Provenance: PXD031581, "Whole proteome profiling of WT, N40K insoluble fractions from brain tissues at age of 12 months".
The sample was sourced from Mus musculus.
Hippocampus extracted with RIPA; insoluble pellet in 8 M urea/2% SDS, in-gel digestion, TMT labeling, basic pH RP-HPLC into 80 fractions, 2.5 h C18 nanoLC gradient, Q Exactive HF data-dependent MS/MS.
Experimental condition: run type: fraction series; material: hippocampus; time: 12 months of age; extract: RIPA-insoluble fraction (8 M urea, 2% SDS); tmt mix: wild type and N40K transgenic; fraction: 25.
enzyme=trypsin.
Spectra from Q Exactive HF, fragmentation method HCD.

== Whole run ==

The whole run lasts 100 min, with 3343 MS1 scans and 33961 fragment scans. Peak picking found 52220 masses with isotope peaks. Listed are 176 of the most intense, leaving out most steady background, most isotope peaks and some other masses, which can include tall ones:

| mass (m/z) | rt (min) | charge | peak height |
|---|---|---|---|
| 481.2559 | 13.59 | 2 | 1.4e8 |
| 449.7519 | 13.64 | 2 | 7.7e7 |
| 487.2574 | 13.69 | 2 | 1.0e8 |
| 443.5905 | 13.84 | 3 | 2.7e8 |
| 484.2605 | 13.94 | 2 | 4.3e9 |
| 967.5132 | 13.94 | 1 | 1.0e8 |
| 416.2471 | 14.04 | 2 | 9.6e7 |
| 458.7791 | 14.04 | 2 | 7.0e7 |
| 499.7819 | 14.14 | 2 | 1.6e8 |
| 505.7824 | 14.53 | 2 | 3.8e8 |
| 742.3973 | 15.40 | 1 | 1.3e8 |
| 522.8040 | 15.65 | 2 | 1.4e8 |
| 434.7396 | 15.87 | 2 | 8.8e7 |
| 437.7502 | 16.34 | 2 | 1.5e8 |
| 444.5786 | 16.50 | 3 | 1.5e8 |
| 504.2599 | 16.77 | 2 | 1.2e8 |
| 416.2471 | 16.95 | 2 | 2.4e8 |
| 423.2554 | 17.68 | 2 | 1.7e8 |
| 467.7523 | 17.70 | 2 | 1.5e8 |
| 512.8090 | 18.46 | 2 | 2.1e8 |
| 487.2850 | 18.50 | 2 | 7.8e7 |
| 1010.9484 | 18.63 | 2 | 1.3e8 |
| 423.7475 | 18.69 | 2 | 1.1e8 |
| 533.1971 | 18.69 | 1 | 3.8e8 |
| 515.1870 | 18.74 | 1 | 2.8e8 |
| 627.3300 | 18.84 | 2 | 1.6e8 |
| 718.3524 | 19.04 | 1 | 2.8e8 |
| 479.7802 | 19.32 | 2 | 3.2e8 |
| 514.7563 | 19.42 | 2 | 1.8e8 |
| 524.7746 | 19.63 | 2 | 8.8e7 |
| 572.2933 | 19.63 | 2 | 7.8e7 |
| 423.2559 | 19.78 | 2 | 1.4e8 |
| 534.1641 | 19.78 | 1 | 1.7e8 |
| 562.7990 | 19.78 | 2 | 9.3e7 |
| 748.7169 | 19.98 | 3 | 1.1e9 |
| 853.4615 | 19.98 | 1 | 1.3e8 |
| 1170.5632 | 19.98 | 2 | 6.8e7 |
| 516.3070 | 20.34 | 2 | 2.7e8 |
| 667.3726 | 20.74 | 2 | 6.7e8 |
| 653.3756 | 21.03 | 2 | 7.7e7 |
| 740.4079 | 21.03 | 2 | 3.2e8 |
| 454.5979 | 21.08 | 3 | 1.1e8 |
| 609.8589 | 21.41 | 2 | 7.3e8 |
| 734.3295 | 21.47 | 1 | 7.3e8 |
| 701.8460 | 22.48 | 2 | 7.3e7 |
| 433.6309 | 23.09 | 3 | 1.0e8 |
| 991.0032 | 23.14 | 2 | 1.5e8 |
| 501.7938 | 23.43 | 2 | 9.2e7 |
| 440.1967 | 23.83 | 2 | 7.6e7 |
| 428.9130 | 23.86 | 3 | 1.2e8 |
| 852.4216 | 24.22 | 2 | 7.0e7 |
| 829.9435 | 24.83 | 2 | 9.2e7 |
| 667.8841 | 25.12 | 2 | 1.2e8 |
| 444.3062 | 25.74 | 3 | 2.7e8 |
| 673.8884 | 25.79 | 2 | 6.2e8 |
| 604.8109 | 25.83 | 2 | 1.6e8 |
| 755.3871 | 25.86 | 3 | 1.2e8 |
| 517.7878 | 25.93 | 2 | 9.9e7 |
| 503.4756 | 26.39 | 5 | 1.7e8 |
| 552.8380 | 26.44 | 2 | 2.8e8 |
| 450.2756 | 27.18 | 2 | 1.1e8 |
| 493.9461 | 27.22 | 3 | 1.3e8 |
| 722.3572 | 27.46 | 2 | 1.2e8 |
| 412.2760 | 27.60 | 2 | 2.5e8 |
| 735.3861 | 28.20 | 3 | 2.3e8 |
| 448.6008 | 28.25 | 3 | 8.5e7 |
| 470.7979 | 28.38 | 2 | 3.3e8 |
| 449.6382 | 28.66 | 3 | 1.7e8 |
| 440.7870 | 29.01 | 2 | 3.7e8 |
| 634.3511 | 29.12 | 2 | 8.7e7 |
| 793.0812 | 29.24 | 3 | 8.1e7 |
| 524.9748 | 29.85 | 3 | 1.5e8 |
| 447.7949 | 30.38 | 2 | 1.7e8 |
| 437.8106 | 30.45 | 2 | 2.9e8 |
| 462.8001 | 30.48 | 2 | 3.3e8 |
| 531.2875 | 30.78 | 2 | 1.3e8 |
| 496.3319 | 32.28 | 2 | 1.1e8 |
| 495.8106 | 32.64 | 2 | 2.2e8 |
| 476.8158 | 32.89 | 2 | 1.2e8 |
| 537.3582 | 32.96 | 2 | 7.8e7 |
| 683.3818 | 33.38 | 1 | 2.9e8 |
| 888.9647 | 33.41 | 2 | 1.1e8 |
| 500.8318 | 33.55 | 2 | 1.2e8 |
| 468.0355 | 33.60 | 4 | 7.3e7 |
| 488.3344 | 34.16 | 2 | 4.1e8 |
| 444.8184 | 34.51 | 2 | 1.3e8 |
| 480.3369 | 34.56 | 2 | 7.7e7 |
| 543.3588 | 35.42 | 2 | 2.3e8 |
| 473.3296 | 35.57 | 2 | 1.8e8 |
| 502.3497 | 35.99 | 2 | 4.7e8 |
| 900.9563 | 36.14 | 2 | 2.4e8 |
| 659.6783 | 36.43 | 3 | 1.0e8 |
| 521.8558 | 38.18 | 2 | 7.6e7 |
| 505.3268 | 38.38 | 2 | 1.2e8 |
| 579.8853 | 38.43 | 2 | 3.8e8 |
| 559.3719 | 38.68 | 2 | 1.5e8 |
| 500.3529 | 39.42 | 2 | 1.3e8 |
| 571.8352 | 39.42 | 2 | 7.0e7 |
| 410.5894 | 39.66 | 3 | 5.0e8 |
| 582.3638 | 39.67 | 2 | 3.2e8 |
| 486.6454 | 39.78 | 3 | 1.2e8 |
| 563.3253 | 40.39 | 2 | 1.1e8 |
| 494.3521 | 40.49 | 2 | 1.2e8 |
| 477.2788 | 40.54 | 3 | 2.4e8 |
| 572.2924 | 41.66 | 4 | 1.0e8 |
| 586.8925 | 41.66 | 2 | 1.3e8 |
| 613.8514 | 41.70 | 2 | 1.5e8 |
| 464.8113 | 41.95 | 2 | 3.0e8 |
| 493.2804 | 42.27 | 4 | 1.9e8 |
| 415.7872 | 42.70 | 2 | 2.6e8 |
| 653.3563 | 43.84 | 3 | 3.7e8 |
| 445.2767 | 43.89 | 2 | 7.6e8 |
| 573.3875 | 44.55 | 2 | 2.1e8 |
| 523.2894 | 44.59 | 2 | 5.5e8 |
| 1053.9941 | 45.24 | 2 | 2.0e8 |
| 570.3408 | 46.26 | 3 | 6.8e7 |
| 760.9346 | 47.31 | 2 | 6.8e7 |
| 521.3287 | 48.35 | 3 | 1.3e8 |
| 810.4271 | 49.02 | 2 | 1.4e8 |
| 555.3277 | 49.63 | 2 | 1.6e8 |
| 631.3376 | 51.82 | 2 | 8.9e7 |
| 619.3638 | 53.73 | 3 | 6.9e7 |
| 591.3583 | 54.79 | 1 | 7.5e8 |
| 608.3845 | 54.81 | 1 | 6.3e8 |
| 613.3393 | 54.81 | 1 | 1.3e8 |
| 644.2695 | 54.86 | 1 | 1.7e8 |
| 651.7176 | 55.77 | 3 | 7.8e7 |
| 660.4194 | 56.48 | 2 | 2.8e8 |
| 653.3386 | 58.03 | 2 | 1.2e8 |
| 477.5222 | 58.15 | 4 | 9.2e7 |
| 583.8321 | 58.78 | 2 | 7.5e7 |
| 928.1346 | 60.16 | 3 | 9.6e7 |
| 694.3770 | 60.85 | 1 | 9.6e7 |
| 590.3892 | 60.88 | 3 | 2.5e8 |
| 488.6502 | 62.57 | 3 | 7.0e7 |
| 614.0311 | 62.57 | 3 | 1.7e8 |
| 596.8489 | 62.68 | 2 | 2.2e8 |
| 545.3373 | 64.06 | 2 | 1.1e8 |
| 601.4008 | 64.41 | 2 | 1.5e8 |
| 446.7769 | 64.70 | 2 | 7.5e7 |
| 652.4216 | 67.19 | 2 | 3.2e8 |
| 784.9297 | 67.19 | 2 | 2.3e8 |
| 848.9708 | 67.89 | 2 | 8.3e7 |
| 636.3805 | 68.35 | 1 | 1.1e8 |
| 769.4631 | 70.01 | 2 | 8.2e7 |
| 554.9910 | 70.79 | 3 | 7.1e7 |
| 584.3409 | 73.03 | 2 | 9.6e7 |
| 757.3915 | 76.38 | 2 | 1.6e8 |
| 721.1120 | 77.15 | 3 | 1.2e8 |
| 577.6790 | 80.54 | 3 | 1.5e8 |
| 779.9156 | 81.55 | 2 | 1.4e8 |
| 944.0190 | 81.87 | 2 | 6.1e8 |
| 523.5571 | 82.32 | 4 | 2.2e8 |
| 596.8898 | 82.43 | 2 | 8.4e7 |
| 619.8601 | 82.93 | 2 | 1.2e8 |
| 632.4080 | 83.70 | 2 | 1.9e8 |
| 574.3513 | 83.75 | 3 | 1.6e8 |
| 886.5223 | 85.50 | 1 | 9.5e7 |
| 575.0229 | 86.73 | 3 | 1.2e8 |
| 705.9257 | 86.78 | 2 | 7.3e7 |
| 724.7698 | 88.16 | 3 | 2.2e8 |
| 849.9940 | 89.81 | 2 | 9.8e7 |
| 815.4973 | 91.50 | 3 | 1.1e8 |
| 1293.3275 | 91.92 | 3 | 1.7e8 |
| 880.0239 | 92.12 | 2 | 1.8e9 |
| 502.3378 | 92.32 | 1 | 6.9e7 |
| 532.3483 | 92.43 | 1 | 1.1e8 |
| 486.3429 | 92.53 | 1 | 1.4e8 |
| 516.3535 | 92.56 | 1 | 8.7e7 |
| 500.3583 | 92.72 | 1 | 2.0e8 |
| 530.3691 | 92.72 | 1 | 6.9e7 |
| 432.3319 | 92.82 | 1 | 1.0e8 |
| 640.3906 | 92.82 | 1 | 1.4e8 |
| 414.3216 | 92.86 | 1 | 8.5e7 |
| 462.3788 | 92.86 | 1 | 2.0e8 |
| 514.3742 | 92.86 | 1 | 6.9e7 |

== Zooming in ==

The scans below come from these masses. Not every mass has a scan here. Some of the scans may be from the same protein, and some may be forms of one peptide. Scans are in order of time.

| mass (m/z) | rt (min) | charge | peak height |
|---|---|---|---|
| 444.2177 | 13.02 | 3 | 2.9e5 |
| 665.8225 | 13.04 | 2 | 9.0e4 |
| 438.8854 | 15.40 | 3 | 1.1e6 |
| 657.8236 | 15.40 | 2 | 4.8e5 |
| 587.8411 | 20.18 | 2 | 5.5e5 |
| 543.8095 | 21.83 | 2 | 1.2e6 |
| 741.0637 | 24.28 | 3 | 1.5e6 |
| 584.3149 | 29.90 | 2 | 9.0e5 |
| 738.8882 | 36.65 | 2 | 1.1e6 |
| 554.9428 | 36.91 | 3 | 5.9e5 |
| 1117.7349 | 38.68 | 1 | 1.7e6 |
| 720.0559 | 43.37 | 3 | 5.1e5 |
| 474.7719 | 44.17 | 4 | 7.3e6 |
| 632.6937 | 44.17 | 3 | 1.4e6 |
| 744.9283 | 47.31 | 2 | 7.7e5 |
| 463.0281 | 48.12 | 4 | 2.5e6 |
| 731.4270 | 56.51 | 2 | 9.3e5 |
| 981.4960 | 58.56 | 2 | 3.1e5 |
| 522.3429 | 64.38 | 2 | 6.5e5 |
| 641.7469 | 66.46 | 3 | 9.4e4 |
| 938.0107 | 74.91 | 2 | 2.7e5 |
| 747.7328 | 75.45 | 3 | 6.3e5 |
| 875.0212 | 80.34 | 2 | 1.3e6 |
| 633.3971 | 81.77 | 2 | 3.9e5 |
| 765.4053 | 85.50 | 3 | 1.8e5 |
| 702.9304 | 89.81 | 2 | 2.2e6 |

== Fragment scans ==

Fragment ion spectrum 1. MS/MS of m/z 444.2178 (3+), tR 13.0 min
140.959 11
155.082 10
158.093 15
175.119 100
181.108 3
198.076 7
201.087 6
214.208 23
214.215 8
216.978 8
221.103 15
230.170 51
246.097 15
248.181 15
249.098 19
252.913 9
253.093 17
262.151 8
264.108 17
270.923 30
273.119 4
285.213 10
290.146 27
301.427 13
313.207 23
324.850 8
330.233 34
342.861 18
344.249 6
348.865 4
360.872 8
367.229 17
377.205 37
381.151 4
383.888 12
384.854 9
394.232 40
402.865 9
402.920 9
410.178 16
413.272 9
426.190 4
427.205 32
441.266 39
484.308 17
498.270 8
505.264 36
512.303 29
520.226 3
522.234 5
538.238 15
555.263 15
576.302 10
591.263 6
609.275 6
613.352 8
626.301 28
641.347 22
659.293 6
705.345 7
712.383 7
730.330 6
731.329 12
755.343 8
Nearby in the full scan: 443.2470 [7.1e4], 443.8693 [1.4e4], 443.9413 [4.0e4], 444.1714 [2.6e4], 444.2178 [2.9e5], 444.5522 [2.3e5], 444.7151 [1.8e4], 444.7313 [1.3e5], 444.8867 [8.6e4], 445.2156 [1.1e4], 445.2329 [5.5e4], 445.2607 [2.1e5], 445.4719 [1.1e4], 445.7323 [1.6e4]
Putative peptide: (+229.16)-M(+15.99)QAEAQHDR 99%
Annotated peaks: 175.12 (y1), 290.15 (y2), 427.21 (y3), 555.26 (y4), 626.30 (y5), 755.34 (y6), 377.21 (b1), 505.26 (b2), 576.30 (b3), 705.35 (b4), 158.09 (y1-NH3), 273.12 (y2-NH3), 410.18 (y3-NH3), 538.24 (y4-NH3), 609.28 (y5-NH3), 441.27 (b2-CH4SO), 512.30 (b3-CH4SO), 641.35 (b4-CH4SO), 712.38 (b5-CH4SO), 381.15 (int(QHD)), 230.17 (tag ion)

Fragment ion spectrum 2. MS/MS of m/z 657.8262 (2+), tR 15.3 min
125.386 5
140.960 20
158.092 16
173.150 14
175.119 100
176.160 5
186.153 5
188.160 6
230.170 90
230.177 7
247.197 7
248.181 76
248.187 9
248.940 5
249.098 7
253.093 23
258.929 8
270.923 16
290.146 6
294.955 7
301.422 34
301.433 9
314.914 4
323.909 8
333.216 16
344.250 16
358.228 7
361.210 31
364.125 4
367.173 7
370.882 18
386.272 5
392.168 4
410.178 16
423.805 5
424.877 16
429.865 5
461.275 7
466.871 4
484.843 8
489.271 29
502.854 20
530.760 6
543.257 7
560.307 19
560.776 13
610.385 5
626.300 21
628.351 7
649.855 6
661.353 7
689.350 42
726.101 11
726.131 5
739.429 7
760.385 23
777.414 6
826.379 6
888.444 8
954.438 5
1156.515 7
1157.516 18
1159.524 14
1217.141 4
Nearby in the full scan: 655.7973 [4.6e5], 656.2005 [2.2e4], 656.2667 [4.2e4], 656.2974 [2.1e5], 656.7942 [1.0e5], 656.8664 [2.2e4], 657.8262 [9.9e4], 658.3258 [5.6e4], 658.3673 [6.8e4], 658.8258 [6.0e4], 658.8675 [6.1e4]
Relative to scan 1, the neutral mass is about 15.99 Da lighter. Recurring here: that scan's y1, y2 and y5. Shifted by that mass: that scan's b1 to 361.21, b2 to 489.27, b3 to 560.31, b4 to 689.35.
Putative peptide: (+229.16)-MQAEAQHDR 99%
Annotated peaks: 175.12 (y1), 290.15 (y2), 626.30 (y5), 826.38 (y7), 954.44 (y8), 361.21 (b1), 489.27 (b2), 560.31 (b3), 689.35 (b4), 760.39 (b5), 888.44 (b6), 158.09 (y1-NH3), 410.18 (y3-NH3), 333.22 (a1), 461.28 (a2), 661.35 (a4), 230.17 (tag ion)

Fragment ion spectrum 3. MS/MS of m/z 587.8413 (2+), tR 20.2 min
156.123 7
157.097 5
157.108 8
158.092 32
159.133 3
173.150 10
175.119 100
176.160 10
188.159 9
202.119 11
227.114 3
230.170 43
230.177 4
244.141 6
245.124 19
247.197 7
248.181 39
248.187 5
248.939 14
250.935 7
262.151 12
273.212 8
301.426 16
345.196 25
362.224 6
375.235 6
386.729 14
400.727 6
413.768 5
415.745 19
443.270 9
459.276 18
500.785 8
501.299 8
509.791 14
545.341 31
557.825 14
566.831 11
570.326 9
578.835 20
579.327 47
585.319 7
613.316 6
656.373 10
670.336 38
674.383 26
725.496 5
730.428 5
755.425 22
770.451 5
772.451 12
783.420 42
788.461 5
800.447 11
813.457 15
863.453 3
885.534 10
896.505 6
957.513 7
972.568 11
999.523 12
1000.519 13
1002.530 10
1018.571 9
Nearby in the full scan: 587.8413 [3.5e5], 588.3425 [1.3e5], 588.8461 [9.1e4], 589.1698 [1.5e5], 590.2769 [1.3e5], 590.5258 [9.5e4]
Putative peptide: (+229.16)-DREGLISR 99%
Annotated peaks: 175.12 (y1), 262.15 (y2), 375.24 (y3), 545.34 (y5), 674.38 (y6), 415.75 (y7 2+), 345.20 (b1), 501.30 (b2), 800.45 (b5), 400.73 (b5 2+), 500.79 (b7 2+), 157.11 (y1-H2O), 158.09 (y1-NH3), 244.14 (y2-H2O), 245.12 (y2-NH3), 656.37 (y6-H2O), 813.46 (y7-NH3), 613.32 (b3-NH3), 670.34 (b4-NH3), 783.42 (b5-NH3), 896.51 (b6-NH3), 772.45 (a5), 578.84 (precursor-H2O 2+), 579.33 (precursor-NH3 2+), 230.17 (tag ion)

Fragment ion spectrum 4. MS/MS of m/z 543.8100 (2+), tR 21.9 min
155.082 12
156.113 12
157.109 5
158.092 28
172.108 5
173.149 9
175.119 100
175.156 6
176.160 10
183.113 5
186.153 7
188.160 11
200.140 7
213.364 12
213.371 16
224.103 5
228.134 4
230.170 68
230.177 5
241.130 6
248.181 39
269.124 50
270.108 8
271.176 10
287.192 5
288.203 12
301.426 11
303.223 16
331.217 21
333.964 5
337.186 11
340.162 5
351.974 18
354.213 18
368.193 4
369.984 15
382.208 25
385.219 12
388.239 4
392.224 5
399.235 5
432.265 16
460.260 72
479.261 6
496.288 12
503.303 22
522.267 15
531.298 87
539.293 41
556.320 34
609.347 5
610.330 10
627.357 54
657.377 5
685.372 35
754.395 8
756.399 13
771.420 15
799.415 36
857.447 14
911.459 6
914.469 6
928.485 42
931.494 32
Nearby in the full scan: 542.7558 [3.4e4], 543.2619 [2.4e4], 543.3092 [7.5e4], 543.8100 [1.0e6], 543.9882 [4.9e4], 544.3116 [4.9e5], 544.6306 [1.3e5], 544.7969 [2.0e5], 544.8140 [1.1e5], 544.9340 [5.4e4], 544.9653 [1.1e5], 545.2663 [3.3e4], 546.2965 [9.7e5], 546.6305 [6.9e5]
Putative peptide: (+229.16)-TEAPGNLR 99%
Annotated peaks: 175.12 (y1), 288.20 (y2), 556.32 (y5), 627.36 (y6), 756.40 (y7), 331.22 (b1), 460.26 (b2), 531.30 (b3), 685.37 (b5), 799.42 (b6), 157.11 (y1-H2O), 158.09 (y1-NH3), 271.18 (y2-NH3), 385.22 (y3-NH3), 539.29 (y5-NH3), 303.22 (a1), 432.27 (a2), 503.30 (a3), 657.38 (a5), 771.42 (a6), 155.08 (int(PG)), 200.14 (int(NL-CO)), 228.13 (int(NL)), 269.12 (int(PGN)), 340.16 (int(APGN)), 382.21 (int(PGNL)), 230.17 (tag ion)

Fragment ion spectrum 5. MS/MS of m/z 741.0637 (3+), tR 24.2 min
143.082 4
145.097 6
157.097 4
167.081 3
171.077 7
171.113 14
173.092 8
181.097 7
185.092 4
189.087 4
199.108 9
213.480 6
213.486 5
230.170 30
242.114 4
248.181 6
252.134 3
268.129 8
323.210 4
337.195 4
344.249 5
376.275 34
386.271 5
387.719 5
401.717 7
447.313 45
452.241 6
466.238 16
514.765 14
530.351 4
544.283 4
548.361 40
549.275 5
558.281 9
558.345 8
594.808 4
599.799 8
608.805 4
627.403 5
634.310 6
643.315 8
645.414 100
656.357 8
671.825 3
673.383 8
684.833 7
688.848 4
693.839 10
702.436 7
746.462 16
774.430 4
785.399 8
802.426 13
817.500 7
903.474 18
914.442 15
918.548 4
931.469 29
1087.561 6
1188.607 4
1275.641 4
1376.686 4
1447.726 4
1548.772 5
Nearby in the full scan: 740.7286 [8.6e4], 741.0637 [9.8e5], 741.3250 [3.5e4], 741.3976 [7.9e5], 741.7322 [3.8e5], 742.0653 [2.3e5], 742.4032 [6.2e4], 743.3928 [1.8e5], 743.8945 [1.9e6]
Putative peptide: (+229.16)-RSAEEEPSTSTATPTAK(+229.16) 99%
Annotated peaks: 376.28 (y1), 447.31 (y2), 548.36 (y3), 645.41 (y4), 323.21 (y4 2+), 746.46 (y5), 817.50 (y6), 918.55 (y7), 386.27 (b1), 673.38 (b4), 337.20 (b4 2+), 802.43 (b5), 401.72 (b5 2+), 931.47 (b6), 466.24 (b6 2+), 514.77 (b7 2+), 558.28 (b8 2+), 608.81 (b9 2+), 530.35 (y3-H2O), 627.40 (y4-H2O), 656.36 (b4-NH3), 785.40 (b5-NH3), 914.44 (b6-NH3), 549.28 (b8-H2O 2+), 599.80 (b9-H2O 2+), 643.32 (b10-H2O 2+), 693.84 (b11-H2O 2+), 774.43 (a5), 903.47 (a6), 145.10 (int(TA-CO)), 157.10 (int(PS-CO)), 167.08 (int(PS-H2O)), 171.08 (int(ST-H2O)), 171.11 (int(TP-CO)), 173.09 (int(TA)), 181.10 (int(TP-H2O)), 185.09 (int(PS)), 189.09 (int(ST)), 199.11 (int(TP)), 230.17 (tag ion)

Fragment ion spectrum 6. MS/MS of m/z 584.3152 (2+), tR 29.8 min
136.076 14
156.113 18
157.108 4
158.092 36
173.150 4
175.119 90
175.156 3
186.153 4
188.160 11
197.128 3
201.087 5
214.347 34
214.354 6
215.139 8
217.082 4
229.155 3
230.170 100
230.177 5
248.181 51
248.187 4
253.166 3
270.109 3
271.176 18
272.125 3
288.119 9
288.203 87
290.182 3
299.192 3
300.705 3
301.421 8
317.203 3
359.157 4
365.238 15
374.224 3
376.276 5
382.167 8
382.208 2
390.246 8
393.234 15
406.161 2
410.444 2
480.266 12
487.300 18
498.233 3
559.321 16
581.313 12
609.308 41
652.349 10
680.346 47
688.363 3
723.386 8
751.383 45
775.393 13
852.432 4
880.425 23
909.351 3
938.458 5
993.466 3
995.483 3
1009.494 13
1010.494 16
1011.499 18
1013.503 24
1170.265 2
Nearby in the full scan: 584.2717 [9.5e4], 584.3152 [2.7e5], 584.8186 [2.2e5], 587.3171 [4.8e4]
Putative peptide: (+229.16)-YSEAAELR 99%
Annotated peaks: 175.12 (y1), 288.20 (y2), 559.32 (y5), 688.36 (y6), 775.39 (y7), 393.23 (b1), 480.27 (b2), 609.31 (b3), 680.35 (b4), 751.38 (b5), 880.43 (b6), 157.11 (y1-H2O), 158.09 (y1-NH3), 271.18 (y2-NH3), 365.24 (a1), 581.31 (a3), 652.35 (a4), 723.39 (a5), 852.43 (a6), 201.09 (int(EA)), 217.08 (int(SE)), 270.11 (int(SEA-H2O)), 272.13 (int(EAA)), 288.12 (int(SEA)), 359.16 (int(SEAA)), 136.08 (Y immonium), 230.17 (tag ion)

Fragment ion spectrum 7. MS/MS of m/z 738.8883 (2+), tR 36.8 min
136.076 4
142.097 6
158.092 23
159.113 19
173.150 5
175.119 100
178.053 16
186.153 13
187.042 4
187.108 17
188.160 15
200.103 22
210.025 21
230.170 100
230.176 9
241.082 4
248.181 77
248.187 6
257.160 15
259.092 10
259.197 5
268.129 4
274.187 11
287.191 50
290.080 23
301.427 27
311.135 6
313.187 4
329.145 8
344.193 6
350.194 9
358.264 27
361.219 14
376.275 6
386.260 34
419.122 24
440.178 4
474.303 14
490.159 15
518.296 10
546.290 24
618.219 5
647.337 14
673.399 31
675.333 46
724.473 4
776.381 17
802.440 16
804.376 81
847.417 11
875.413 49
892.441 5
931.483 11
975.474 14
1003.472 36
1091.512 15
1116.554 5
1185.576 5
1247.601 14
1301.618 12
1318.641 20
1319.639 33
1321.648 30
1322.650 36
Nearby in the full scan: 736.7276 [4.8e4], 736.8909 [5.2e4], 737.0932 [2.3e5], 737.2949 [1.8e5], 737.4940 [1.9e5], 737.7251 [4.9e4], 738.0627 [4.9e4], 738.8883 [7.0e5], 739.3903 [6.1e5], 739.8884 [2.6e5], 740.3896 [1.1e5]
Putative peptide: (+229.16)-GVC(+57.02)EEAQLSVR 99%
Annotated peaks: 175.12 (y1), 274.19 (y2), 361.22 (y3), 474.30 (y4), 673.40 (y6), 802.44 (y7), 931.48 (y8), 1091.51 (y9), 287.19 (b1), 386.26 (b2), 546.29 (b3), 675.33 (b4), 804.38 (b5), 875.41 (b6), 1003.47 (b7), 1116.55 (b8), 158.09 (y1-NH3), 257.16 (y2-NH3), 344.19 (y3-NH3), 1185.58 (b9-H2O), 259.20 (a1), 358.26 (a2), 518.30 (a3), 647.34 (a4), 776.38 (a5), 847.42 (a6), 975.47 (a7), 159.11 (int(SV-CO)), 187.11 (int(SV)), 200.10 (int(AQ)), 241.08 (int(EE-H2O)), 259.09 (int(EE)), 290.08 (int(C(+57.02)E)), 311.14 (int(EAQ-H2O)), 313.19 (int(AQL)), 329.15 (int(EAQ)), 419.12 (int(C(+57.02)EE)), 490.16 (int(C(+57.02)EEA)), 230.17 (tag ion)

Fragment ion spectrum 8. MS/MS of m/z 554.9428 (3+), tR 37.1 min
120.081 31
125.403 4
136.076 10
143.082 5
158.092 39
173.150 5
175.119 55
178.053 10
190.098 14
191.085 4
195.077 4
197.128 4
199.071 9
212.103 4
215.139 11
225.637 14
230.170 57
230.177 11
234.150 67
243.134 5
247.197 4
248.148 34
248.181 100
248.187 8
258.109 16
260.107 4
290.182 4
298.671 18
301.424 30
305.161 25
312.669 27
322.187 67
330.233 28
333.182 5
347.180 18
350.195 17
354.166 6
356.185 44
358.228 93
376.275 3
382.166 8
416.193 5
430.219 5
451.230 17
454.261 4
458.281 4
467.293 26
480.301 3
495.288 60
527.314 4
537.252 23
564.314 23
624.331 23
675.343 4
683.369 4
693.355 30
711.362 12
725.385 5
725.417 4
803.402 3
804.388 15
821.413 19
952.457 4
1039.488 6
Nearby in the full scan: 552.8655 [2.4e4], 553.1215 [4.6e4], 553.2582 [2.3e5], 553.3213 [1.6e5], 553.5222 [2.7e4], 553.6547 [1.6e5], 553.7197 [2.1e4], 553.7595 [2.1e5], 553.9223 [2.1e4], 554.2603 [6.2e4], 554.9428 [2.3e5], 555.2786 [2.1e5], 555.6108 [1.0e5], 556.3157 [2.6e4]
Putative peptide: (+229.16)-QHESMQELEFR 99%
Annotated peaks: 175.12 (y1), 322.19 (y2), 451.23 (y3), 564.31 (y4), 693.36 (y5), 347.18 (y5 2+), 821.41 (y6), 952.46 (y7), 1039.49 (y8), 358.23 (b1), 495.29 (b2), 248.15 (b2 2+), 624.33 (b3), 312.67 (b3 2+), 711.36 (b4), 356.19 (b4 2+), 158.09 (y1-NH3), 305.16 (y2-NH3), 675.34 (y5-H2O), 803.40 (y6-H2O), 804.39 (y6-NH3), 330.23 (a1), 467.29 (a2), 683.37 (a4), 215.14 (int(EL-CO)), 243.13 (int(EL)), 258.11 (int(QE)), 260.11 (int(MQ)), 120.08 (F immonium), 230.17 (tag ion)

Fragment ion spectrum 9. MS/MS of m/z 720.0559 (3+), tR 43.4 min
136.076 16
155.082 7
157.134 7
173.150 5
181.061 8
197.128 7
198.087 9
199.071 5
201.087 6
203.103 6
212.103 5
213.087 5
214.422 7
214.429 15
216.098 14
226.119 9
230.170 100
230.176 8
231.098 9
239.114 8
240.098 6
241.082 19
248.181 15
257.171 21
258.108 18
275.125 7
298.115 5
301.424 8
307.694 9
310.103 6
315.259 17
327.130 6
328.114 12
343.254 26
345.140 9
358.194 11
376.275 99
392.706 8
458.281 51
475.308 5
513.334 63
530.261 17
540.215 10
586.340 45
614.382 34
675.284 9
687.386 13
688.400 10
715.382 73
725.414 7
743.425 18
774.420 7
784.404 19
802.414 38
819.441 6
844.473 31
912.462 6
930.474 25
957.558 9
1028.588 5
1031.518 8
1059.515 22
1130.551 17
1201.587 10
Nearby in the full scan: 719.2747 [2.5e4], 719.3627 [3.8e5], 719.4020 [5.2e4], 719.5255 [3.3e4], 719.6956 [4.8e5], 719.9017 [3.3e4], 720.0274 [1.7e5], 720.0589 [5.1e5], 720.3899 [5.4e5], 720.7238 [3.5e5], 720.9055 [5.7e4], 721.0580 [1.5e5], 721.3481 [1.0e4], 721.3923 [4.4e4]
Putative peptide: (+229.16)-IDQESQEAALTETHK(+229.16) 99%
Annotated peaks: 376.28 (y1), 513.33 (y2), 257.17 (y2 2+), 614.38 (y3), 307.69 (y3 2+), 743.43 (y4), 844.47 (y5), 957.56 (y6), 1028.59 (y7), 343.25 (b1), 458.28 (b2), 586.34 (b3), 715.38 (b4), 802.41 (b5), 930.47 (b6), 1059.52 (b7), 1130.55 (b8), 1201.59 (b9), 725.41 (y4-H2O), 784.40 (b5-H2O), 912.46 (b6-H2O), 315.26 (a1), 687.39 (a4), 774.42 (a5), 1031.52 (a7), 198.09 (int(SQ-H2O)), 201.09 (int(EA)), 203.10 (int(TE-CO)), 213.09 (int(TE-H2O)), 216.10 (int(SQ)), 231.10 (int(TE)), 239.11 (int(TH)), 240.10 (int(QE-H2O)), 258.11 (int(QE)), 327.13 (int(QES-H2O)), 345.14 (int(QES)), 230.17 (tag ion)

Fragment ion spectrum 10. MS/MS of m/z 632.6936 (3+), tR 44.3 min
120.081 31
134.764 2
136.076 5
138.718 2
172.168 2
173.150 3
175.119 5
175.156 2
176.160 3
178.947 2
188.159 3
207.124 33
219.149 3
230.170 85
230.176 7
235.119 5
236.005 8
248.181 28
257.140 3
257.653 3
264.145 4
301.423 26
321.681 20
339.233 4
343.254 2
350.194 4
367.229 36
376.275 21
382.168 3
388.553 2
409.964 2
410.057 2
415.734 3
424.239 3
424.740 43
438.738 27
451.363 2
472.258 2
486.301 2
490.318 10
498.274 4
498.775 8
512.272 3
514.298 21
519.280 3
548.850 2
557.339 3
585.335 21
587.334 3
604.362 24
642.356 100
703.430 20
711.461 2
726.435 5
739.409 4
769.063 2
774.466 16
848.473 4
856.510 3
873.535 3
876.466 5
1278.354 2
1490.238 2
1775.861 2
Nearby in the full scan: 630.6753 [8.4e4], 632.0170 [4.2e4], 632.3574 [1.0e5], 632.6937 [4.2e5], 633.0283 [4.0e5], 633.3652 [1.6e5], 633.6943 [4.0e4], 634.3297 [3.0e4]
Putative peptide: (+229.16)-HFAGPHFVAVNNK(+229.16) 99%
Annotated peaks: 376.28 (y1), 490.32 (y2), 604.36 (y3), 703.43 (y4), 774.47 (y5), 873.54 (y6), 367.23 (b1), 514.30 (b2), 257.65 (b2 2+), 585.34 (b3), 642.36 (b4), 321.68 (b4 2+), 739.41 (b5), 876.47 (b6), 438.74 (b6 2+), 512.27 (b7 2+), 587.33 (y3-NH3), 856.51 (y6-NH3), 339.23 (a1), 486.30 (a2), 557.34 (a3), 848.47 (a6), 207.12 (int(PH-CO)), 235.12 (int(PH)), 120.08 (F immonium), 230.17 (tag ion)

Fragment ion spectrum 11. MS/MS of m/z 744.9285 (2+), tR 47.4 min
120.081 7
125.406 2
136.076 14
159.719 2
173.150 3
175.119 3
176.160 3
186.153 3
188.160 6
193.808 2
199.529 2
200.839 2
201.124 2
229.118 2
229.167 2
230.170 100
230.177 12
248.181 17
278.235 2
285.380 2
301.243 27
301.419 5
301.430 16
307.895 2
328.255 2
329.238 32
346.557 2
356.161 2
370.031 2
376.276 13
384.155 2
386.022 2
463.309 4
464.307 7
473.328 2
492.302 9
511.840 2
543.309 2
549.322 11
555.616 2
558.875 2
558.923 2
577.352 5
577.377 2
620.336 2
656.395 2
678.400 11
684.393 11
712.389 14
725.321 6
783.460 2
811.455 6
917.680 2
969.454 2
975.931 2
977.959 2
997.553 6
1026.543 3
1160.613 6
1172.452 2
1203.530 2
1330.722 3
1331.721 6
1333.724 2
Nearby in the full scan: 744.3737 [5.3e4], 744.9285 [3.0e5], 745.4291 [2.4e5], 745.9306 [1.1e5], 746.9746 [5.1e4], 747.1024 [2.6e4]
Putative peptide: (+229.16)-VYGYVTNSK(+229.16) 99%
Annotated peaks: 376.28 (y1), 463.31 (y2), 577.35 (y3), 678.40 (y4), 997.55 (y7), 1160.61 (y8), 329.24 (b1), 492.30 (b2), 549.32 (b3), 712.39 (b4), 811.46 (b5), 1026.54 (b7), 301.24 (a1), 464.31 (a2), 684.39 (a4), 783.46 (a5), 384.16 (int(YGY)), 136.08 (Y immonium), 230.17 (tag ion)

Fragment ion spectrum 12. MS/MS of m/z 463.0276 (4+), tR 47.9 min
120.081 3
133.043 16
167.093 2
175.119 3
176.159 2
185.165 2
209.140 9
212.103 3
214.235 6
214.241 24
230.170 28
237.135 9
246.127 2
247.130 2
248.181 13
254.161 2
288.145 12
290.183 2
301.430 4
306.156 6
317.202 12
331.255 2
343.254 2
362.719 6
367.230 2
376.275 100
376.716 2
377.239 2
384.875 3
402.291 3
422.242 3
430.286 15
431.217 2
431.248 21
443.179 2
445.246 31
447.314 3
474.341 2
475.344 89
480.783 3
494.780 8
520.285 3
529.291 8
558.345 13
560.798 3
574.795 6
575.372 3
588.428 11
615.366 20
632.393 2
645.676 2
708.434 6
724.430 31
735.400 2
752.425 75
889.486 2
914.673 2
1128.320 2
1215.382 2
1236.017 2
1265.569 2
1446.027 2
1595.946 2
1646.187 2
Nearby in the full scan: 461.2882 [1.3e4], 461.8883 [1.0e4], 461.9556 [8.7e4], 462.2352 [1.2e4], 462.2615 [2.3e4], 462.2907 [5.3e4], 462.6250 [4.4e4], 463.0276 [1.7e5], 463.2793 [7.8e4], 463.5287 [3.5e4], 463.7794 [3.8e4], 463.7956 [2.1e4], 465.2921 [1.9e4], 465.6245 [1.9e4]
Putative peptide: (+229.16)-SIQGHHVC(+57.02)LLVK(+229.16) 99%
Annotated peaks: 376.28 (y1), 475.34 (y2), 588.43 (y3), 317.20 (b1), 430.29 (b2), 558.35 (b3), 615.37 (b4), 752.43 (b5), 376.72 (b5 2+), 889.49 (b6), 445.25 (b6 2+), 494.78 (b7 2+), 574.80 (b8 2+), 735.40 (b5-NH3), 402.29 (a2), 724.43 (a5), 209.14 (int(HV-CO)), 237.14 (int(HV)), 431.22 (int(GHHV)), 133.04 (C(cam) immonium), 230.17 (tag ion)

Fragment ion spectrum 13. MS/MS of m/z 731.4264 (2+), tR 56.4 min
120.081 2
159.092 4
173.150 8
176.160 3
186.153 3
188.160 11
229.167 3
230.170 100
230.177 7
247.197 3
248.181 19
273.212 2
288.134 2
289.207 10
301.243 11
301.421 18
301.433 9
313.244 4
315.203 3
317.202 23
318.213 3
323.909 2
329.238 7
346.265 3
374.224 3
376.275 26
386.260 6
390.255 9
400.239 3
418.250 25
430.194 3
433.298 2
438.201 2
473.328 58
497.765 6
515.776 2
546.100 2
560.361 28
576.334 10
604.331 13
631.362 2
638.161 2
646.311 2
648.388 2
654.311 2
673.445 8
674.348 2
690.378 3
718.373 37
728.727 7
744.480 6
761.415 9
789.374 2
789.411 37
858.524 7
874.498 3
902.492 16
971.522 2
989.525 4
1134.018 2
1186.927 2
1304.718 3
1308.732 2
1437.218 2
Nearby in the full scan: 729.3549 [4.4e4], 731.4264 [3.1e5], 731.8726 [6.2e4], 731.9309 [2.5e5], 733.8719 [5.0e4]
Putative peptide: (+229.16)-STWNALSPK(+229.16) 99%
Annotated peaks: 376.28 (y1), 473.33 (y2), 560.36 (y3), 673.45 (y4), 744.48 (y5), 858.52 (y6), 317.20 (b1), 418.25 (b2), 604.33 (b3), 718.37 (b4), 789.41 (b5), 902.49 (b6), 989.53 (b7), 400.24 (b2-H2O), 971.52 (b7-H2O), 289.21 (a1), 390.26 (a2), 576.33 (a3), 690.38 (a4), 761.42 (a5), 874.50 (a6), 288.13 (int(TW)), 159.09 (W immonium), 230.17 (tag ion)

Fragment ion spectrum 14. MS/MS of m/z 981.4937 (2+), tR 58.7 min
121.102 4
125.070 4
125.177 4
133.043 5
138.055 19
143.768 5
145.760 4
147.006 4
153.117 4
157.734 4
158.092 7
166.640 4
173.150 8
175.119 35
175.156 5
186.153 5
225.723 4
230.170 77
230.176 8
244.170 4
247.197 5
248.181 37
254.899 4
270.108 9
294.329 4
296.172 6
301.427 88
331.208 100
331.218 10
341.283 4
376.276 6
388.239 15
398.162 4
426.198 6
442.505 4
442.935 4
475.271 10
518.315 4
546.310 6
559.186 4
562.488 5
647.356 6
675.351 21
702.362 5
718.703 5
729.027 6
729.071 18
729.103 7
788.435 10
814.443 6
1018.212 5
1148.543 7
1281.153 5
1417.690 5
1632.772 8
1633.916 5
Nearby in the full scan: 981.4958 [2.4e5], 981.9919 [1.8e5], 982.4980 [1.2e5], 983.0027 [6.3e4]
Putative peptide: (+229.16)-TGSAELC(+57.02)AEITGPDGVR 99%
Annotated peaks: 175.12 (y1), 331.21 (y3), 814.44 (y8), 331.22 (b1), 388.24 (b2), 475.27 (b3), 546.31 (b4), 675.35 (b5), 788.44 (b6), 1148.54 (b9), 158.09 (y1-NH3), 518.32 (a4), 647.36 (a5), 270.11 (int(GPD)), 133.04 (C(cam) immonium), 230.17 (tag ion)

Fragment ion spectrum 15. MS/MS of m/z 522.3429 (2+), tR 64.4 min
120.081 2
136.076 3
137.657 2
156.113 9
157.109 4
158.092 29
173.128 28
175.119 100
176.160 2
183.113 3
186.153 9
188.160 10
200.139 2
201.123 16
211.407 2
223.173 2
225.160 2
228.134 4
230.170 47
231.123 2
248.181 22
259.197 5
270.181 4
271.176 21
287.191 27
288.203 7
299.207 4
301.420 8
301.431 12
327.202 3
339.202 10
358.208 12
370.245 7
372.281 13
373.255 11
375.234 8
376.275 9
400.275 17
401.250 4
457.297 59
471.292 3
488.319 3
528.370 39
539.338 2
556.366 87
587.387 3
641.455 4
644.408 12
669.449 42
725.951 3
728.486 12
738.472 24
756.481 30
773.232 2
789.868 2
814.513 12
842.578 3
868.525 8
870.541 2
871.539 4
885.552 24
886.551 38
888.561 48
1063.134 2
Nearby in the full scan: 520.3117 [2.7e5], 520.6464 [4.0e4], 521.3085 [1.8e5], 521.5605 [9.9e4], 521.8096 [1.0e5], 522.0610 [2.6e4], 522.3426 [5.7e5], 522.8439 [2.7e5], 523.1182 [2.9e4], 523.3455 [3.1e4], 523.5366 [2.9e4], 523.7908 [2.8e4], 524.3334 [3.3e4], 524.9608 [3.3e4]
Putative peptide: (+229.16)-GIGVLSIR 99%
Annotated peaks: 175.12 (y1), 288.20 (y2), 375.23 (y3), 488.32 (y4), 587.39 (y5), 644.41 (y6), 287.19 (b1), 400.28 (b2), 457.30 (b3), 556.37 (b4), 669.45 (b5), 756.48 (b6), 157.11 (y1-H2O), 158.09 (y1-NH3), 271.18 (y2-NH3), 358.21 (y3-NH3), 471.29 (y4-NH3), 370.25 (y7-H2O 2+), 738.47 (b6-H2O), 259.20 (a1), 372.28 (a2), 528.37 (a4), 641.46 (a5), 728.49 (a6), 173.13 (int(LS-CO)), 183.11 (int(LS-H2O)), 201.12 (int(LS)), 270.18 (int(IGV)), 230.17 (tag ion)

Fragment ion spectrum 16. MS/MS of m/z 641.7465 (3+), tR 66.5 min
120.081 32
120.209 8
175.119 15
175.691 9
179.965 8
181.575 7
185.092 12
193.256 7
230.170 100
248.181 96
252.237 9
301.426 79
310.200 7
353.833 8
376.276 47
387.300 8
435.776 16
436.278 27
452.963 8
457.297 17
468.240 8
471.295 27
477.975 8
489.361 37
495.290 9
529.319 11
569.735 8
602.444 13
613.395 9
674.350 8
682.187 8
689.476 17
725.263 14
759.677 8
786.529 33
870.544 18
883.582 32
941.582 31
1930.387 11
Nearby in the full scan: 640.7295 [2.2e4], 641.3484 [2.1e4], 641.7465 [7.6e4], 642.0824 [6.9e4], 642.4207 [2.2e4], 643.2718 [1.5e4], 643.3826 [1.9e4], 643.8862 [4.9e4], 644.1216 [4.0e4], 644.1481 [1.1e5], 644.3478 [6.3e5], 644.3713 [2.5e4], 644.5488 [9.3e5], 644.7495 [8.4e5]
Putative peptide: (+229.16)-K(+229.16)GPEAVPPSLLK(+229.16) 99%
Annotated peaks: 376.28 (y1), 489.36 (y2), 602.44 (y3), 689.48 (y4), 786.53 (y5), 883.58 (y6), 870.54 (b4), 435.78 (b4 2+), 941.58 (b5), 471.30 (b5 2+), 230.17 (tag ion)

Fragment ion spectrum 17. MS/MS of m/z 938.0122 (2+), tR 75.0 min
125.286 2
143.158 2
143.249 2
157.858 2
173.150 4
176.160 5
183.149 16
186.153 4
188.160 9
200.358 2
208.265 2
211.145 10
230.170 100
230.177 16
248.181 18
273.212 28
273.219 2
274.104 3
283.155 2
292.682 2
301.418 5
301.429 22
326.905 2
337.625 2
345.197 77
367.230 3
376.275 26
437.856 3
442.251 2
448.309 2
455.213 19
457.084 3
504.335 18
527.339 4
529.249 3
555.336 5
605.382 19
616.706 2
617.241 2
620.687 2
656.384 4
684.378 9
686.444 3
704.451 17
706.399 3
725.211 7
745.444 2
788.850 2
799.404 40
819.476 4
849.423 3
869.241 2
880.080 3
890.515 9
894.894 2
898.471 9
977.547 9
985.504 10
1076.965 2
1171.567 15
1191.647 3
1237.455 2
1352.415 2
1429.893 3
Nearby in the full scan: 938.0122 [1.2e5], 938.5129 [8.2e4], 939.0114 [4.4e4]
Putative peptide: (+229.16)-DPLEDVSADVTQK(+229.16) 99%
Annotated peaks: 376.28 (y1), 504.34 (y2), 605.38 (y3), 704.45 (y4), 819.48 (y5), 890.52 (y6), 977.55 (y7), 1191.65 (y9), 345.20 (b1), 442.25 (b2), 555.34 (b3), 684.38 (b4), 799.40 (b5), 898.47 (b6), 985.50 (b7), 1171.57 (b9), 686.44 (y4-H2O), 527.34 (a3), 656.38 (a4), 183.15 (int(PL-CO)), 211.15 (int(PL)), 274.10 (int(SAD)), 455.21 (int(PLED)), 230.17 (tag ion)

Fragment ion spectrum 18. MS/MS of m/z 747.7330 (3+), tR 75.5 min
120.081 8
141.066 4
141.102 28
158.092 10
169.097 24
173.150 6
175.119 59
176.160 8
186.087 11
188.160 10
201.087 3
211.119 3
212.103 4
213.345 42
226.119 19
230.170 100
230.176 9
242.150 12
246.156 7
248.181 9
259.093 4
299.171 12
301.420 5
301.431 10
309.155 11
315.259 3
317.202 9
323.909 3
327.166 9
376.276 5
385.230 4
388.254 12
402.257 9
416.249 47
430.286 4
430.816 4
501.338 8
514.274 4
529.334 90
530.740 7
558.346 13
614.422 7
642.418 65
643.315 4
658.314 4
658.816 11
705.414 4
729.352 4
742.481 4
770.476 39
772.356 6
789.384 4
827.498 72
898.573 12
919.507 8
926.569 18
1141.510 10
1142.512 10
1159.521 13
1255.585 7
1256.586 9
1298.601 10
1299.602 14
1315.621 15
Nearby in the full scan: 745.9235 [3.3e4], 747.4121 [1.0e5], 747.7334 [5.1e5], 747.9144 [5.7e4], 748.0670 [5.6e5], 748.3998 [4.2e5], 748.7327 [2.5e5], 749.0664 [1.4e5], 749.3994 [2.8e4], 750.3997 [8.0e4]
Putative peptide: (+229.16)-WLLQGVPAGTAEEEEARR 99%
Annotated peaks: 175.12 (y1), 402.26 (y3), 789.38 (y6), 1315.62 (y12), 658.31 (y12 2+), 416.25 (b1), 529.33 (b2), 642.42 (b3), 770.48 (b4), 827.50 (b5), 926.57 (b6), 158.09 (y1-NH3), 385.23 (y3-NH3), 514.27 (y4-NH3), 643.32 (y5-NH3), 772.36 (y6-NH3), 1298.60 (y12-NH3), 388.25 (a1), 501.34 (a2), 614.42 (a3), 742.48 (a4), 898.57 (a6), 141.10 (int(PA-CO)), 169.10 (int(PA)), 186.09 (int(QG)), 201.09 (int(AE)), 226.12 (int(PAG)), 242.15 (int(LQ)), 259.09 (int(EE)), 299.17 (int(LQG)), 327.17 (int(PAGT)), 230.17 (tag ion), 1299.60 (y12-NH3 M+1)

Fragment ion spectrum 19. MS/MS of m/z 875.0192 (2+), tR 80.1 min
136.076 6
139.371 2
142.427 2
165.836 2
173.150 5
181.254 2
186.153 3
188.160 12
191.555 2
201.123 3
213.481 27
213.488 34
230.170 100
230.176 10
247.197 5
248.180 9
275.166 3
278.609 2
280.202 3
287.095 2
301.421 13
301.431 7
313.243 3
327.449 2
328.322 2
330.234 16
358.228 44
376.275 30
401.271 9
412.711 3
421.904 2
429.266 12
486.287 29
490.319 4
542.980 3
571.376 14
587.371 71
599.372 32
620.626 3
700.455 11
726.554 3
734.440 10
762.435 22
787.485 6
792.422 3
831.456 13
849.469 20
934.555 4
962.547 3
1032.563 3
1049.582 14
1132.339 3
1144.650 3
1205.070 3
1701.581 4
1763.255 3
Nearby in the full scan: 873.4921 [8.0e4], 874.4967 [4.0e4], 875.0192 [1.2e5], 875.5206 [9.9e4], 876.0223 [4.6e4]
Putative peptide: (+229.16)-QAGLYSISLPNK(+229.16) 99%
Annotated peaks: 376.28 (y1), 490.32 (y2), 587.37 (y3), 700.46 (y4), 787.49 (y5), 358.23 (b1), 429.27 (b2), 486.29 (b3), 599.37 (b4), 762.44 (b5), 849.47 (b6), 962.55 (b7), 1049.58 (b8), 831.46 (b6-H2O), 1032.56 (b8-NH3), 1144.65 (b9-H2O), 330.23 (a1), 401.27 (a2), 571.38 (a4), 734.44 (a5), 934.56 (a7), 201.12 (int(SI)), 136.08 (Y immonium), 230.17 (tag ion)

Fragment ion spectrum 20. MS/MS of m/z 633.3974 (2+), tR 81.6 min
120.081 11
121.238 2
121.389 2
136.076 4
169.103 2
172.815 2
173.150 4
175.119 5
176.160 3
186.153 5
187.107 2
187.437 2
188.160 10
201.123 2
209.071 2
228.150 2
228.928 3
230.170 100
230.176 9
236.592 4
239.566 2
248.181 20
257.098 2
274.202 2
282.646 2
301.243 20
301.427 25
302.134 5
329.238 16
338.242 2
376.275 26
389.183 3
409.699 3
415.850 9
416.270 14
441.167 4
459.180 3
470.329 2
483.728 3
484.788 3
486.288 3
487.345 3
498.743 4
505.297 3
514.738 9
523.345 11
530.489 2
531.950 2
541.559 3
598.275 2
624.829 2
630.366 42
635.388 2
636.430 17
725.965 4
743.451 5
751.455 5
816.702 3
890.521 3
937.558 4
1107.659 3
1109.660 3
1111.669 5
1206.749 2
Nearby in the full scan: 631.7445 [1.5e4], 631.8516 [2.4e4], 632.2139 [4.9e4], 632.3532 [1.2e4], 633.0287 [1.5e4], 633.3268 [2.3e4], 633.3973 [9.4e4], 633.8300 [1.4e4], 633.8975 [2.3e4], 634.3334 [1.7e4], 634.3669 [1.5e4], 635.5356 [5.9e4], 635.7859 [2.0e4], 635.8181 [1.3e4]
Putative peptide: (+229.16)-VSVDIFK(+229.16) 98%
Annotated peaks: 376.28 (y1), 523.35 (y2), 636.43 (y3), 751.46 (y4), 937.56 (y6), 329.24 (b1), 416.27 (b2), 630.37 (b4), 743.45 (b5), 890.52 (b6), 301.24 (a1), 487.35 (a3), 302.13 (int(SVD)), 120.08 (F immonium), 230.17 (tag ion)

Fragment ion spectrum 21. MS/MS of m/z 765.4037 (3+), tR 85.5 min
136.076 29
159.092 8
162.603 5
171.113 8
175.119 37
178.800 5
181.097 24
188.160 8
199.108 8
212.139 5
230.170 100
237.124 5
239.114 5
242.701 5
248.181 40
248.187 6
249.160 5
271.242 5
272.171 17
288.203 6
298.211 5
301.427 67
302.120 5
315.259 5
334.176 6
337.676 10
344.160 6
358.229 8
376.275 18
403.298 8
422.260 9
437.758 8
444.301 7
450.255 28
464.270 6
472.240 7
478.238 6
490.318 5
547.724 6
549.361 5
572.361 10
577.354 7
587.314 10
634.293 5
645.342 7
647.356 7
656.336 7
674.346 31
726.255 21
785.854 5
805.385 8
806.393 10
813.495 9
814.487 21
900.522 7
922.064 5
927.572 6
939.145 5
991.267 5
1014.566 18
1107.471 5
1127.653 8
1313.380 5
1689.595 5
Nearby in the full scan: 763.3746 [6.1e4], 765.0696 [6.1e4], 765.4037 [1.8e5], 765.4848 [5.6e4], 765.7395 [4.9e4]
Putative peptide: (+229.16)-GYHSMPTYLNSLNNAILR isolated at M+1 99%
Annotated peaks: 175.12 (y1), 288.20 (y2), 813.50 (y7), 900.52 (y8), 1014.57 (y9), 1127.65 (y10), 450.26 (b2), 587.31 (b3), 674.35 (b4), 337.68 (b4 2+), 805.39 (b5), 656.34 (b4-H2O), 422.26 (a2), 298.21 (int(AIL)), 136.08 (Y immonium), 230.17 (tag ion), 806.39 (b5 M+1)

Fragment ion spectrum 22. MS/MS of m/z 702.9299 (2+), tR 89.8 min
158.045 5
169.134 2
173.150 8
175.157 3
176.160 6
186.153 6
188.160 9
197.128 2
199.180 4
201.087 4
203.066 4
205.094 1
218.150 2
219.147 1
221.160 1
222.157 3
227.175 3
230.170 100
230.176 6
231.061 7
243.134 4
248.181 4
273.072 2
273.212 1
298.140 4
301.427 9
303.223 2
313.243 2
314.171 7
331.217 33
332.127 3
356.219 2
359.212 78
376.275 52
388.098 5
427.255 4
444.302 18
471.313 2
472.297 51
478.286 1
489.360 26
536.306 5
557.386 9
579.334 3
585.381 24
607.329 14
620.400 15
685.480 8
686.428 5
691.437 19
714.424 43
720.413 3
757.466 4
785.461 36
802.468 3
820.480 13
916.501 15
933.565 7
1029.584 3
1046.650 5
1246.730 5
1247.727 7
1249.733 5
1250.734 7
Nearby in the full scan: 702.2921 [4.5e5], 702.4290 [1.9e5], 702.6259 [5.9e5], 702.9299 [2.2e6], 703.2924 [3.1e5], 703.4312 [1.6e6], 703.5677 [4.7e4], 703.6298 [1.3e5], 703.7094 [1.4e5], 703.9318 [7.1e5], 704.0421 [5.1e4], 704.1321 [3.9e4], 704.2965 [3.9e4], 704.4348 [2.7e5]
Putative peptide: (+229.16)-ELIEAMLK(+229.16) 99%
Annotated peaks: 376.28 (y1), 489.36 (y2), 620.40 (y3), 691.44 (y4), 820.48 (y5), 933.57 (y6), 1046.65 (y7), 359.21 (b1), 472.30 (b2), 585.38 (b3), 714.42 (b4), 785.46 (b5), 916.50 (b6), 1029.58 (b7), 802.47 (y5-H2O), 331.22 (a1), 444.30 (a2), 557.39 (a3), 686.43 (a4), 757.47 (a5), 199.18 (int(LI-CO)), 201.09 (int(EA)), 227.18 (int(LI)), 243.13 (int(IE)), 314.17 (int(IEA)), 332.13 (int(EAM)), 356.22 (int(LIE)), 427.26 (int(LIEA)), 230.17 (tag ion)

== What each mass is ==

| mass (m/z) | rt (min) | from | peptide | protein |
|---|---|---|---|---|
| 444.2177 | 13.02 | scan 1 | (+229.16)-M(+15.99)QAEAQHDR | Taok1 |
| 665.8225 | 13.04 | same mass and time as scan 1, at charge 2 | (+229.16)-M(+15.99)QAEAQHDR | Taok1 |
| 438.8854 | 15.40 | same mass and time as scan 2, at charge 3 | (+229.16)-MQAEAQHDR | Taok1 |
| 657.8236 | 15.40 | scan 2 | (+229.16)-MQAEAQHDR | Taok1 |
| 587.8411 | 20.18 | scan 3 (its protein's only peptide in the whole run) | (+229.16)-DREGLISR | Rasgrp1 (rests on one peptide) |
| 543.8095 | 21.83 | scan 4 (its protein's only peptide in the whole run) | (+229.16)-TEAPGNLR | Wdr59 (rests on one peptide) |
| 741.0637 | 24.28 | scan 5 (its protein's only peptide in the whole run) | (+229.16)-RSAEEEPSTSTATPTAK(+229.16) | Ppil2 (rests on one peptide) |
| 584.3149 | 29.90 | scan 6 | (+229.16)-YSEAAELR | Pakap |
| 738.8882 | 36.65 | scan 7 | (+229.16)-GVC(+57.02)EEAQLSVR | Focad |
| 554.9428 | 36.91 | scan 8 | (+229.16)-QHESMQELEFR | Taok1 |
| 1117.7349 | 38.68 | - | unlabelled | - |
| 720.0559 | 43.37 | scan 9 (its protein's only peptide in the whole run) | (+229.16)-IDQESQEAALTETHK(+229.16) | Fmn2 (rests on one peptide) |
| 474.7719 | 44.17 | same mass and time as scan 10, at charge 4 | (+229.16)-HFAGPHFVAVNNK(+229.16) | Trim3 |
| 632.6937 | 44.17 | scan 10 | (+229.16)-HFAGPHFVAVNNK(+229.16) | Trim3 |
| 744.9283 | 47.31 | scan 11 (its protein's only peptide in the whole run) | (+229.16)-VYGYVTNSK(+229.16) | Trappc2l (rests on one peptide) |
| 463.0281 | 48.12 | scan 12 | (+229.16)-SIQGHHVC(+57.02)LLVK(+229.16) | Ap3d1 |
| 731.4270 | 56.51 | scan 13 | (+229.16)-STWNALSPK(+229.16) | Focad |
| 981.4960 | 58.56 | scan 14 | (+229.16)-TGSAELC(+57.02)AEITGPDGVR | Trim3 |
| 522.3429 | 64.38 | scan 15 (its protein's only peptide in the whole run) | (+229.16)-GIGVLSIR | Ccdc81 (rests on one peptide) |
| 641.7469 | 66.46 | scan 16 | (+229.16)-K(+229.16)GPEAVPPSLLK(+229.16) | Focad |
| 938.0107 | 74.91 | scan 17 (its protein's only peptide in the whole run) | (+229.16)-DPLEDVSADVTQK(+229.16) | Zc3hav1 (rests on one peptide) |
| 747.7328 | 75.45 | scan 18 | (+229.16)-WLLQGVPAGTAEEEEARR | Pakap |
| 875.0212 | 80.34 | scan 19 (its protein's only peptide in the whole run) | (+229.16)-QAGLYSISLPNK(+229.16) | Hacd2 (rests on one peptide) |
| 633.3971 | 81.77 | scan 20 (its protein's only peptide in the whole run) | (+229.16)-VSVDIFK(+229.16) | Abca2 (rests on one peptide) |
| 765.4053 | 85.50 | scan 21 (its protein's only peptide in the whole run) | (+229.16)-GYHSMPTYLNSLNNAILR isolated at M+1 | Abca2 (rests on one peptide) |
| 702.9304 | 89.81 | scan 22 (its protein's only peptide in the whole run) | (+229.16)-ELIEAMLK(+229.16) | Scarb2 (rests on one peptide) |

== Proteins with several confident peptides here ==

- Scans 1, 2 and 8: 2 peptides of Serine/threonine-protein kinase TAO1 (Taok1, Q5F2E8). These scans cover residues 655-665 and 821-829 of its 1001 residues.
- Scans 6 and 18: 2 peptides of PALM2-AKAP2 fusion protein (Pakap, O54931). These scans cover residues 50-67 and 900-907 of its 1089 residues.
- Scans 7, 13 and 16: 3 peptides of Focadhesin (Focad, A2AKG8). These scans cover residues 207-217, 646-654 and 1374-1385 of its 1798 residues.
- Scans 10 and 14: 2 peptides of Tripartite motif-containing protein 3 (Trim3, Q9R1R2). These scans cover residues 357-373 and 621-633 of its 744 residues.
- Scans 20 and 21: 2 peptides of ATP-binding cassette sub-family A member 2 (Abca2, P41234). These scans cover residues 573-579 and 1736-1753 of its 2434 residues.